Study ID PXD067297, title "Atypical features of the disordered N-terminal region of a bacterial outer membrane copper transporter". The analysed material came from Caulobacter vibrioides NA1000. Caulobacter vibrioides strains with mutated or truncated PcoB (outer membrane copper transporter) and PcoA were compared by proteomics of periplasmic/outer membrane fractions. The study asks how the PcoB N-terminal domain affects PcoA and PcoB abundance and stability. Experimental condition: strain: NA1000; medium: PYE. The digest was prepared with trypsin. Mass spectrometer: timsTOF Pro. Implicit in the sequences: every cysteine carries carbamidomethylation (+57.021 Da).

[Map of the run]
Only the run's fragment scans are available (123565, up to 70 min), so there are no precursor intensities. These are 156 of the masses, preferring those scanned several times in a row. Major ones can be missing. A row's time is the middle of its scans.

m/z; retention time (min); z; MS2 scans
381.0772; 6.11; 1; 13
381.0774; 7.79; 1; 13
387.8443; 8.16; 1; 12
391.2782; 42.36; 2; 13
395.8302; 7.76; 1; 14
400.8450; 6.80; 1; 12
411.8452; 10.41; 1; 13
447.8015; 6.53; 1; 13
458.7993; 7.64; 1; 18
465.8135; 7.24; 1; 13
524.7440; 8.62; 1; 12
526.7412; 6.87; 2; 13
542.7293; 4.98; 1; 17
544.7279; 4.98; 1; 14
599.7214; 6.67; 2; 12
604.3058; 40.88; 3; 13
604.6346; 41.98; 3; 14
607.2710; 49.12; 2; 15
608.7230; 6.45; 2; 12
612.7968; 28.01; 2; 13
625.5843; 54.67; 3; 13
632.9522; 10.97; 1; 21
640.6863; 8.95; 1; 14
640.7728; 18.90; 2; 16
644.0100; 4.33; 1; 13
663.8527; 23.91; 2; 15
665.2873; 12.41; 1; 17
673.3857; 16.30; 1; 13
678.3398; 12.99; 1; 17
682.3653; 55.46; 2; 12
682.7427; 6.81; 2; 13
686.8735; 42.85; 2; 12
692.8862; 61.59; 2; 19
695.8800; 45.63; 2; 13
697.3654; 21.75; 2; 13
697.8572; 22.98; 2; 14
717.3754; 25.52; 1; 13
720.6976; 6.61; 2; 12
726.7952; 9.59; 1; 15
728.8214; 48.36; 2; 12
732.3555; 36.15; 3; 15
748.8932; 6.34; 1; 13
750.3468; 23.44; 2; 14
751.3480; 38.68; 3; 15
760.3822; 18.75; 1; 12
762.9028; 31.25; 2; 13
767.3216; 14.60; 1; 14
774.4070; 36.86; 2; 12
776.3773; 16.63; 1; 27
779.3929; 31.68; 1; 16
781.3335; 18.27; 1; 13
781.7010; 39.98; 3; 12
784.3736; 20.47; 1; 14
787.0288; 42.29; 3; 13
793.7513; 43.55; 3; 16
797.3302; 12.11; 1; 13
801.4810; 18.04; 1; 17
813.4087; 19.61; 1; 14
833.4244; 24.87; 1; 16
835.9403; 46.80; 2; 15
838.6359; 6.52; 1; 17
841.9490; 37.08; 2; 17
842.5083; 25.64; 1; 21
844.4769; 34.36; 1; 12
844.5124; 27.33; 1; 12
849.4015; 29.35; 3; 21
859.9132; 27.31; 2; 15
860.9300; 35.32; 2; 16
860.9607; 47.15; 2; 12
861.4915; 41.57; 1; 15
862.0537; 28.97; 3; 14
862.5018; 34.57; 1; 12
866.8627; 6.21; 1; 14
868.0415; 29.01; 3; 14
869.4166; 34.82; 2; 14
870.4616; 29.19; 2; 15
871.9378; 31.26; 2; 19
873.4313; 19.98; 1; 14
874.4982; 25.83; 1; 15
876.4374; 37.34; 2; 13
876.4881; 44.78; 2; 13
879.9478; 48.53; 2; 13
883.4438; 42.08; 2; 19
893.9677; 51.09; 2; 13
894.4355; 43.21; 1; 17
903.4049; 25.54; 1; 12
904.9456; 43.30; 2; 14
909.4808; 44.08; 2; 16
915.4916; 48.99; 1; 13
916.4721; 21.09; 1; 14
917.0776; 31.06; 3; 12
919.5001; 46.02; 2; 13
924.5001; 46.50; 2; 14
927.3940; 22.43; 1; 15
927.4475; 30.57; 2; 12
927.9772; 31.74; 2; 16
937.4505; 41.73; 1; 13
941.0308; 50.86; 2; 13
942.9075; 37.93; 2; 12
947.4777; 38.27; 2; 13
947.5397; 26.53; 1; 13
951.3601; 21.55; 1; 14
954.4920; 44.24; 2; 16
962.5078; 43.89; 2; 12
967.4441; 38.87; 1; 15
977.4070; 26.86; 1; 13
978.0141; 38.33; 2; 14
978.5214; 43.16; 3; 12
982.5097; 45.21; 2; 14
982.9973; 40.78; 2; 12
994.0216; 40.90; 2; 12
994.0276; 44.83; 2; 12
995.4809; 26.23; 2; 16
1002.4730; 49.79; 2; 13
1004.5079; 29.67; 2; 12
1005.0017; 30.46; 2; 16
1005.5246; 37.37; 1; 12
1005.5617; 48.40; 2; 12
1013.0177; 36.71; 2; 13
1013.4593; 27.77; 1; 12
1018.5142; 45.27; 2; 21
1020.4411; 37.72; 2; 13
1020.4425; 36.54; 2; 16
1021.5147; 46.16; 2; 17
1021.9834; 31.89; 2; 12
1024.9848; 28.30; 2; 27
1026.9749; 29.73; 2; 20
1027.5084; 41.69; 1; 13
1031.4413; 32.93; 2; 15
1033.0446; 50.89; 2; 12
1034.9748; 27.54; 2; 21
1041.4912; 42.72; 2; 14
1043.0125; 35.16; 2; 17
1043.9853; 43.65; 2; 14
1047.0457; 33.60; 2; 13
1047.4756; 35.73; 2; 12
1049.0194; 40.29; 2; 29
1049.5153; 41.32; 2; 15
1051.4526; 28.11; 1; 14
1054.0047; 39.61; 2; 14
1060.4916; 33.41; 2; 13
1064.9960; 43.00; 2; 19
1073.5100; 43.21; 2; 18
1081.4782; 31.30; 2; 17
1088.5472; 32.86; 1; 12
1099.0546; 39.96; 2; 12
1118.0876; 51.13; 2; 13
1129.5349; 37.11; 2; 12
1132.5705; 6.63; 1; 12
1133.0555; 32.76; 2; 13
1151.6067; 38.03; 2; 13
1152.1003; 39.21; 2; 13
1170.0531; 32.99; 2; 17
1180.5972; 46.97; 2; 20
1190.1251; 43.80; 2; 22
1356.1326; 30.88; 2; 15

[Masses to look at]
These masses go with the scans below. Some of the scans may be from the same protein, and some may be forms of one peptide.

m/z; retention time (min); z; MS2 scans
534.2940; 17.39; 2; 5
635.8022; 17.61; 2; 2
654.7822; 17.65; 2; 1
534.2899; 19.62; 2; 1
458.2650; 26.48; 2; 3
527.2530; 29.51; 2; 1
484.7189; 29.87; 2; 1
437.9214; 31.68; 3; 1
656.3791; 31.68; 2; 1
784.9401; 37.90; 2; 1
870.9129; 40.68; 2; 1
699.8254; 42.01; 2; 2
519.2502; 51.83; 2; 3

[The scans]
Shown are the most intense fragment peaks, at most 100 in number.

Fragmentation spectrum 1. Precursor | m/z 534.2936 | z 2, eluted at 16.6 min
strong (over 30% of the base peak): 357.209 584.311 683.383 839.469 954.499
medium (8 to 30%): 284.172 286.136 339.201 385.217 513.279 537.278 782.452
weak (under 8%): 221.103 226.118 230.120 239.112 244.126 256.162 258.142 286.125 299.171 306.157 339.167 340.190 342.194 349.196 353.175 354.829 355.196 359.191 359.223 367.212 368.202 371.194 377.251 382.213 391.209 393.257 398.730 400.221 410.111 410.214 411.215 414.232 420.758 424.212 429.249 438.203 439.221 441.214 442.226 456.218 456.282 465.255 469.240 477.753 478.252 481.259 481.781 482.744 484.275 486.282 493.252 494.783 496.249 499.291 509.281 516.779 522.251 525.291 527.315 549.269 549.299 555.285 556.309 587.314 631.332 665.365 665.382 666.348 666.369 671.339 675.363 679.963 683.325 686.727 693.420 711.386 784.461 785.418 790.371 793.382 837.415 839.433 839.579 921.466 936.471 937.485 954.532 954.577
Annotation: 683.383 -> b(7); 839.469 -> y(8); 584.311 -> y(5); 954.499 -> y(9); 385.217 -> y(3); 513.279 -> y(4); 284.172 -> y(2); 286.136 -> b(3); 782.452 -> y(7); 665.365 -> b(7)-H2O; 477.753 -> y(9) 2+; 342.194 -> y(6) 2+; 937.485 -> y(9)-NH3; 484.275 -> b(5); 456.282 -> a(5); 469.240 -> y(9)-NH3 2+; 921.466 -> b(9); 239.112 -> internal-TH; 936.471 -> y(9)-H2O; 367.212 -> y(3)-H2O; 258.142 -> a(3); 371.194 -> internal-DGVV; 400.221 -> internal-VAQT; 666.348 -> b(7)-NH3; 299.171 -> internal-VAQ; 525.291 -> parent-H2O 2+; 221.103 -> internal-TH-H2O; 496.249 -> y(4)-NH3
Potential peptides:
1. LDGVVAQTHK 99%
Protein: DUF72 domain-containing protein (CCNA_03207, A0A0H3CBQ6)

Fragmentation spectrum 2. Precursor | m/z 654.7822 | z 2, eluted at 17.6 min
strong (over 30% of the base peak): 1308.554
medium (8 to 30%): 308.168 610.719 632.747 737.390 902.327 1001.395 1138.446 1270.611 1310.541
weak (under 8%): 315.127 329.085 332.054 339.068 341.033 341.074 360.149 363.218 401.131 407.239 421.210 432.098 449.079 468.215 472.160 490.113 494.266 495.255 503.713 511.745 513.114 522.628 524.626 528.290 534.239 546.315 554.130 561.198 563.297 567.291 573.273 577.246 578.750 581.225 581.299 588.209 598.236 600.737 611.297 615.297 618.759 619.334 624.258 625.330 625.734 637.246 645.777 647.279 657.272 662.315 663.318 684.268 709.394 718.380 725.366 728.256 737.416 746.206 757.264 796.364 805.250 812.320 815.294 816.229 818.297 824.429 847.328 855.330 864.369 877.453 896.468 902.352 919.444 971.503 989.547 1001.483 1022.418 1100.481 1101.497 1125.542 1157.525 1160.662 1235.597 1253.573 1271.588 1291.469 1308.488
Annotation: 1308.554 -> parent; 902.327 -> y(11); 1138.446 -> y(13); 308.168 -> b(3); 1001.395 -> y(12); 737.390 -> b(8); 815.294 -> y(10); 598.236 -> y(14) 2+; 645.777 -> parent-H2O 2+; 407.239 -> b(4); 494.266 -> b(5); 581.299 -> b(6); 709.394 -> a(8); 877.453 -> b(10)-H2O; 728.256 -> y(9); 824.429 -> b(9); 339.068 -> y(4)-H2O; 563.297 -> b(6)-H2O
Potential peptides:
1. LGHVSSGVSAGGDAG and a potassium ion in place of a proton (+37.956 Da), position not fixed by the fragments 90%
Protein: Probable flagellum biosynthesis repressor protein FlbT (flbT, B8H5S2)

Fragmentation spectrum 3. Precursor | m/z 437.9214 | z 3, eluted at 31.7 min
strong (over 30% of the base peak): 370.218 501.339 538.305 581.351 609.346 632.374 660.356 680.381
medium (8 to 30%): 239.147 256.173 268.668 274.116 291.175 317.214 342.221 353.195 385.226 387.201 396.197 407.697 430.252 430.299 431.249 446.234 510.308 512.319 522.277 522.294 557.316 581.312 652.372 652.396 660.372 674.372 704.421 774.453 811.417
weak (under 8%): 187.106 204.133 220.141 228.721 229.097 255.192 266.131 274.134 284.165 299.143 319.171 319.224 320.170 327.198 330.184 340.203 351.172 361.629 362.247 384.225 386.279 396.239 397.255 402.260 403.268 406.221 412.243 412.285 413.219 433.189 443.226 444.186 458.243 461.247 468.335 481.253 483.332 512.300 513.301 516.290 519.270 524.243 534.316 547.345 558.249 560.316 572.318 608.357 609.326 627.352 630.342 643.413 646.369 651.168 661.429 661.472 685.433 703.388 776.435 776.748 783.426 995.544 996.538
Annotation: 370.218 -> b(3); 609.346 -> b(6); 581.351 -> a(6); 680.381 -> b(7); 632.374 -> y(6); 501.339 -> y(5); 538.305 -> b(5); 774.453 -> y(8); 317.214 -> y(3); 510.308 -> a(5); 430.299 -> y(4); 387.201 -> internal-AMAL; 353.195 -> b(3)-NH3; 811.417 -> b(8); 239.147 -> b(2)-NH3; 256.173 -> b(2); 342.221 -> a(3); 406.221 -> b(8) 2+; 187.106 -> y(2)-NH3; 783.426 -> a(8); 996.538 -> b(10) isotope; 995.544 -> b(10); 204.133 -> y(2)
Potential peptides:
1. VRNPAAAMALIGK 99%
Protein: DUF72 domain-containing protein (CCNA_03207, A0A0H3CBQ6)

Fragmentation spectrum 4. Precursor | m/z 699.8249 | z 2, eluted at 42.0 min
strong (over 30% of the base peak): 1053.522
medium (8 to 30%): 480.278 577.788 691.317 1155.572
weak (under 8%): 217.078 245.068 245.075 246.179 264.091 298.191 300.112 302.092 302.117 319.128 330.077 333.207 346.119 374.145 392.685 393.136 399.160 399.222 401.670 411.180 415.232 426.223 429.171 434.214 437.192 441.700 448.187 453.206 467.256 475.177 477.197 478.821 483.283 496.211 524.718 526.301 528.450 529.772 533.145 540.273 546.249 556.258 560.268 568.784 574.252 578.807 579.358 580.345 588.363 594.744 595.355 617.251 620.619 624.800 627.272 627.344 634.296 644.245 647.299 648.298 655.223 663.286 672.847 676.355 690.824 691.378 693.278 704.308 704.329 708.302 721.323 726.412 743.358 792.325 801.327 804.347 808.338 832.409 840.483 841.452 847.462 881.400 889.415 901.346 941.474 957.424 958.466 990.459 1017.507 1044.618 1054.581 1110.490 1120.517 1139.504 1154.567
Annotation: 1053.522 -> y(9); 577.788 -> y(10) 2+; 480.278 -> y(4); 691.317 -> parent-NH3 2+; 726.412 -> y(6); 346.119 -> b(3); 1154.567 -> y(10); 568.784 -> y(10)-H2O 2+; 841.452 -> y(7); 690.824 -> parent-H2O 2+; 333.207 -> y(3); 246.179 -> y(2); 245.075 -> b(2); 217.078 -> a(2); 475.177 -> internal-PDDF; 655.223 -> b(6)-H2O; 901.346 -> b(8)-H2O; 579.358 -> y(5); 477.197 -> internal-DDFV
Potential peptides:
1. DETPDDFVFSVK 99%
Protein: DUF72 domain-containing protein (CCNA_03207, A0A0H3CBQ6)

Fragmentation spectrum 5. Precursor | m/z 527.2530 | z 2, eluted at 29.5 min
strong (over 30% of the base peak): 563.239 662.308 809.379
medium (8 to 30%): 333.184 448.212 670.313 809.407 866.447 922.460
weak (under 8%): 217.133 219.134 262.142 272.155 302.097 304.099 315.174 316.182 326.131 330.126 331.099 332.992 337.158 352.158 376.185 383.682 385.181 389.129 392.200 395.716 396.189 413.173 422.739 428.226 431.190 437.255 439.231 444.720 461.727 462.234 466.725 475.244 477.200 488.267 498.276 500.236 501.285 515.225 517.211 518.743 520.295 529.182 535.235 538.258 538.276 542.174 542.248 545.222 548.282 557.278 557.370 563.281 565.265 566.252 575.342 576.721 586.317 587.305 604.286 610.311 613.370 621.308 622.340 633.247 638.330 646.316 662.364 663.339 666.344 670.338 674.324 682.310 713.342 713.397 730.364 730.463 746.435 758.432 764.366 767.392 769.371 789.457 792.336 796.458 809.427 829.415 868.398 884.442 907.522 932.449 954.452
Annotation: 809.379 -> y(7); 662.308 -> y(6); 563.239 -> y(5); 333.184 -> y(3); 448.212 -> y(4); 922.460 -> y(8); 217.133 -> a(2); 545.222 -> y(5)-H2O; 392.200 -> b(3); 518.743 -> parent-NH3 2+; 431.190 -> y(4)-NH3; 389.129 -> internal-DDAS; 396.189 -> y(7)-H2O 2+; 315.174 -> y(3)-H2O; 302.097 -> internal-DDA; 461.727 -> y(8) 2+; 330.126 -> internal-VDD
Potential peptides:
1. MIFVDDASR 99%
Protein: Glycosyl transferase family protein (CCNA_00502, A0A0H3C700)

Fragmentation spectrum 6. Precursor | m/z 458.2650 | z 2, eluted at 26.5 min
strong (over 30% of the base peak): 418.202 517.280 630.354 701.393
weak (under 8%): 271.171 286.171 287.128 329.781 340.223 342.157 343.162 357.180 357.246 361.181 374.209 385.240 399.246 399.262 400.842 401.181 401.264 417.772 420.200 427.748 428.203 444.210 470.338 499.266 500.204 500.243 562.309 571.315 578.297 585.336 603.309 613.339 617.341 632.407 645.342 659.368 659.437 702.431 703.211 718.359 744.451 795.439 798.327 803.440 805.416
Annotation: 701.393 -> y(7); 630.354 -> y(6); 418.202 -> y(4); 517.280 -> y(5); 401.181 -> y(4)-NH3; 500.243 -> y(5)-NH3; 343.162 -> internal-VGGE; 613.339 -> y(6)-NH3; 399.262 -> b(4); 499.266 -> y(5)-H2O; 286.171 -> b(3); 361.181 -> y(3)
Potential peptides:
1. TLALVGGER 99%
Protein: Glycosyl transferase family protein (CCNA_00502, A0A0H3C700)

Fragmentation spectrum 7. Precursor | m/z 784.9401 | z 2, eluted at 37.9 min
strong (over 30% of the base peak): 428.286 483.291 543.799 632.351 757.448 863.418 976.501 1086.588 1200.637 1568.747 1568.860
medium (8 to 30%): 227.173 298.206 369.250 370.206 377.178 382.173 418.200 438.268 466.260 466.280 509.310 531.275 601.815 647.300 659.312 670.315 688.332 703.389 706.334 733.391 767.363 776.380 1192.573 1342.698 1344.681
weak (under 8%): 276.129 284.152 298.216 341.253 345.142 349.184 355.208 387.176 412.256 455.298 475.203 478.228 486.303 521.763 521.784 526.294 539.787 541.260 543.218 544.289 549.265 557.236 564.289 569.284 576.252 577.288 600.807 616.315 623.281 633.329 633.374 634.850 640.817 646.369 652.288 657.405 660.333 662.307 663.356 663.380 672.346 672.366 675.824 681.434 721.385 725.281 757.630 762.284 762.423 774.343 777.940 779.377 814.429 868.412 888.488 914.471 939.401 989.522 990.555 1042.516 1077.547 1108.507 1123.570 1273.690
Annotation: 1086.588 -> y(10); 1568.860 -> parent; 428.286 -> y(4); 1200.637 -> y(11); 757.448 -> y(7); 483.291 -> b(5); 543.799 -> y(10) 2+; 370.206 -> internal-IAAN; 369.250 -> b(4); 227.173 -> b(2); 466.260 -> b(5)-NH3; 1342.698 -> y(13); 1042.516 -> b(10); 341.253 -> a(4); 1123.570 -> b(11)-H2O; 888.488 -> y(8); 455.298 -> a(5); 600.807 -> y(11) 2+; 298.216 -> b(3); 989.522 -> y(9); 663.380 -> b(7)-H2O
Potential peptides:
1. LIAANPTMTEVPLAK 99%
Protein: Putative 8-amino-7-oxononanoate synthase (bioF, B8GVE2)

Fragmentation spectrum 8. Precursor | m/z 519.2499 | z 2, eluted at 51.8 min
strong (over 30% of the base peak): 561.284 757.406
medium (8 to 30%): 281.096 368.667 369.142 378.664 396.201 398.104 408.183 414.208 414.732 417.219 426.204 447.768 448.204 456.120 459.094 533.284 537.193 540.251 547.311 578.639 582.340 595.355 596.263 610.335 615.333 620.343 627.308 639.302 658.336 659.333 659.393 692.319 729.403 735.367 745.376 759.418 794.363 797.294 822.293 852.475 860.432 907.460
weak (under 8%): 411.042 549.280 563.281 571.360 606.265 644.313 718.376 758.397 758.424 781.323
Annotation: 561.284 -> b(4); 757.406 -> b(6); 281.096 -> y(2); 658.336 -> b(5); 396.201 -> b(3)-H2O; 533.284 -> a(4)
Potential peptides:
1. HIYFPVMM 95%
Protein: Probable flagellum biosynthesis repressor protein FlbT (flbT, B8H5S2)

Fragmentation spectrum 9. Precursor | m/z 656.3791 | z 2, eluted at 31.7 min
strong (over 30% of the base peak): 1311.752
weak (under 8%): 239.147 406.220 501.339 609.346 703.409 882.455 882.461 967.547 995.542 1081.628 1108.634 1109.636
Same neutral mass as scan 3, in a different charge state and at about the same time. Recurring here: scan 3's b(6), b(8) 2+, b(10) and y(5).
Annotation: 1311.752 -> parent; 882.461 -> b(9); 995.542 -> b(10); 1109.636 -> b(11) isotope; 501.339 -> y(5); 1108.634 -> b(11); 703.409 -> y(7); 239.147 -> b(2)-NH3; 967.547 -> a(10); 406.220 -> b(8) 2+; 609.346 -> b(6)
Potential peptides:
1. VRNPAAAMALIGK 90%
Protein: DUF72 domain-containing protein (CCNA_03207, A0A0H3CBQ6)

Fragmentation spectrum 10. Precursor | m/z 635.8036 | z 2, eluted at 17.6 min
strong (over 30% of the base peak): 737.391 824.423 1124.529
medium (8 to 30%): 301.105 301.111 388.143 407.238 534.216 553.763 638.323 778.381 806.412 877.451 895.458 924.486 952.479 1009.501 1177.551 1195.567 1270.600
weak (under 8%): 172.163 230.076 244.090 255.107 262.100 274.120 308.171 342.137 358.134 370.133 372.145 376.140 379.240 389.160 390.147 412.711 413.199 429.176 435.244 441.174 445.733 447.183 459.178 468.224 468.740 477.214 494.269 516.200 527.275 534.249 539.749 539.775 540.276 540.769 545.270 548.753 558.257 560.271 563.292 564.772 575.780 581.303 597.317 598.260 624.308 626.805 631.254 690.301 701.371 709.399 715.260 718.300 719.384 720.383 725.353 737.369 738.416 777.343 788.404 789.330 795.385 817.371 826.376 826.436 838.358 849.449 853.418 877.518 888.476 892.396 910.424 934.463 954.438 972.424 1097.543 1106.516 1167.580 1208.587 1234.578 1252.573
Relative to scan 2, the neutral mass is about 37.96 Da lighter. Shared peaks include scan 2's b(3), b(4), b(5), b(6), b(8) and b(9). Moved by the same mass: scan 2's y(9) to 690.301.
Annotation: 1124.529 -> b(13); 737.391 -> b(8); 824.423 -> b(9); 895.458 -> b(10); 877.451 -> b(10)-H2O; 952.479 -> b(11); 806.412 -> b(9)-H2O; 1009.501 -> b(12); 407.238 -> b(4); 301.111 -> y(4)-H2O; 534.216 -> y(7); 638.323 -> b(7); 1195.567 -> b(14); 1270.600 -> parent; 924.486 -> a(11); 553.763 -> b(13)-H2O 2+; 1177.551 -> b(14)-H2O; 709.399 -> a(8); 581.303 -> b(6); 376.140 -> y(5); 494.269 -> b(5); 447.183 -> y(6); 358.134 -> y(5)-H2O; 308.171 -> b(3); 516.200 -> y(7)-H2O; 563.292 -> b(6)-H2O; 244.090 -> y(3)-H2O; 230.076 -> internal-GGD; 690.301 -> y(9); 412.711 -> b(9) 2+; 1106.516 -> b(13)-H2O; 429.176 -> y(6)-H2O; 719.384 -> b(8)-H2O; 934.463 -> b(11)-H2O; 262.100 -> y(3)
Potential peptides:
1. LGHVSSGVSAGGDAG 99%
Protein: Probable flagellum biosynthesis repressor protein FlbT (flbT, B8H5S2)

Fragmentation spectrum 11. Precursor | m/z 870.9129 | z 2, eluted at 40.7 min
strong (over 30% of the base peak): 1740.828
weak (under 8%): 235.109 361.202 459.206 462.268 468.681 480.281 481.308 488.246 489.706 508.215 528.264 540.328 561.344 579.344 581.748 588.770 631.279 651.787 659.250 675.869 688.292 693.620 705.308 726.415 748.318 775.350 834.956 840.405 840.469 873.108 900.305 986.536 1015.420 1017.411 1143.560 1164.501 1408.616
Compared with scan 4, the neutral mass is about 342.18 Da heavier. The peaks in common include that scan's y(4), y(5) and y(6). Shifted by that mass: scan 4's b(3) to 688.292 (b(5) here).
Annotation: 1740.828 -> parent; 480.281 -> y(4); 1015.420 -> b(8); 726.415 -> y(6); 631.279 -> b(10) 2+; 581.748 -> b(9) 2+; 1408.616 -> b(11); 508.215 -> b(8) 2+; 688.292 -> b(5); 561.344 -> y(5)-H2O; 748.318 -> b(12) 2+; 462.268 -> y(4)-H2O; 579.344 -> y(5)
Potential peptides:
1. WRDETPDDFVFSVK 90%
Protein: DUF72 domain-containing protein (CCNA_03207, A0A0H3CBQ6)

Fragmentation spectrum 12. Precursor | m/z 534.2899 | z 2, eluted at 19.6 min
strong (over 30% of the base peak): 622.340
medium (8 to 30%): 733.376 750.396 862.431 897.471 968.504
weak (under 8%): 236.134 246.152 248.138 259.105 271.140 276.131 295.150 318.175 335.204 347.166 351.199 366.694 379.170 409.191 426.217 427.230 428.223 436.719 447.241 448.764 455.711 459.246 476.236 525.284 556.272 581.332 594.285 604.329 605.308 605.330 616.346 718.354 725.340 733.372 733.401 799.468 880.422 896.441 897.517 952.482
Annotation: 622.340 -> y(5); 750.396 -> y(6); 897.471 -> y(7); 968.504 -> y(8); 276.131 -> internal-FQ; 318.175 -> b(3); 733.372 -> y(6)-NH3; 426.217 -> y(3); 605.308 -> y(5)-NH3; 525.284 -> y(4); 295.150 -> y(2)-NH3; 447.241 -> b(8) 2+; 248.138 -> internal-FQ-CO; 428.223 -> b(4)-H2O; 476.236 -> y(8)-NH3 2+; 409.191 -> y(3)-NH3
Potential peptides:
1. VAFQPVNHR 99%
Protein: Glycosyl transferase family protein (CCNA_00502, A0A0H3C700)

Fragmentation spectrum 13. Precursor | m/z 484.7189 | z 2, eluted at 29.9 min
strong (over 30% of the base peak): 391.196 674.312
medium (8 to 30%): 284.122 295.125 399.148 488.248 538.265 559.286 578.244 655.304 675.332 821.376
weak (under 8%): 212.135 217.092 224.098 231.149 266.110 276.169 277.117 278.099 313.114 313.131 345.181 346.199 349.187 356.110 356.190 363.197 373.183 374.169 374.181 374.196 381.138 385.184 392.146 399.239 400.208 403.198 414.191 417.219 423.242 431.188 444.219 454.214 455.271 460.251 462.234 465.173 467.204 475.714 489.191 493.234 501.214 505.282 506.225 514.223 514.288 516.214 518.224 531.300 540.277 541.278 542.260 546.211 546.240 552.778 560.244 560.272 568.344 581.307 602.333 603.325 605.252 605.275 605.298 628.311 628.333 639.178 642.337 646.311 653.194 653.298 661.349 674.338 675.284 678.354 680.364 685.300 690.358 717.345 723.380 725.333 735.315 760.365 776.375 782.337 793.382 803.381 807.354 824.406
Annotation: 674.312 -> b(6); 391.196 -> b(3); 821.376 -> b(7); 559.286 -> b(5); 488.248 -> b(4); 578.244 -> y(5); 399.148 -> internal-DPAD; 284.122 -> internal-DPA; 295.125 -> y(2); 793.382 -> a(7); 373.183 -> b(3)-H2O; 431.188 -> internal-FDPA; 541.278 -> b(5)-H2O; 374.169 -> b(3)-NH3; 276.169 -> b(2); 363.197 -> a(3); 392.146 -> y(3)-H2O; 475.714 -> parent-H2O 2+; 277.117 -> y(2)-H2O; 460.251 -> a(4); 542.260 -> b(5)-NH3
Potential peptides:
1. KFDPADFE 98%
Protein: DUF72 domain-containing protein (CCNA_03207, A0A0H3CBQ6)

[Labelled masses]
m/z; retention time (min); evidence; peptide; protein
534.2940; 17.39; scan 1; LDGVVAQTHK; DUF72 domain-containing protein (A0A0H3CBQ6)
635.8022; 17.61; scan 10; LGHVSSGVSAGGDAG; flbT
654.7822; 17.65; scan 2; LGHVSSGVSAGGDAG + a potassium ion in place of a proton (+37.956 Da) (site open); flbT
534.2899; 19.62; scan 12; VAFQPVNHR; Glycosyl transferase family protein (A0A0H3C700)
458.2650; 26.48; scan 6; TLALVGGER; Glycosyl transferase family protein (A0A0H3C700)
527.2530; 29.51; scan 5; MIFVDDASR; Glycosyl transferase family protein (A0A0H3C700)
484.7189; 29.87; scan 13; KFDPADFE; DUF72 domain-containing protein (A0A0H3CBQ6)
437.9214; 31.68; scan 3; VRNPAAAMALIGK; DUF72 domain-containing protein (A0A0H3CBQ6)
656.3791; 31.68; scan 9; VRNPAAAMALIGK; DUF72 domain-containing protein (A0A0H3CBQ6)
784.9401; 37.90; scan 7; LIAANPTMTEVPLAK; bioF
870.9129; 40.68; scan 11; WRDETPDDFVFSVK; DUF72 domain-containing protein (A0A0H3CBQ6)
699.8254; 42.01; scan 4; DETPDDFVFSVK; DUF72 domain-containing protein (A0A0H3CBQ6)
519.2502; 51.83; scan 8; HIYFPVMM; flbT

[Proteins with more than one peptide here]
- Scans 1, 3, 4, 9, 11 and 13: 5 peptides of DUF72 domain-containing protein (CCNA_03207, A0A0H3CBQ6). These scans cover residues 85-98, 143-150, 234-243 and 260-272 of its 275 residues.
- Scans 2, 8 and 10: 2 peptides of Probable flagellum biosynthesis repressor protein FlbT (flbT, B8H5S2). These scans cover residues 55-62 and 127-141 of its 141 residues.
- Scans 5, 6 and 12: 3 peptides of Glycosyl transferase family protein (CCNA_00502, A0A0H3C700). These scans cover residues 42-50, 121-129 and 196-204 of its 245 residues.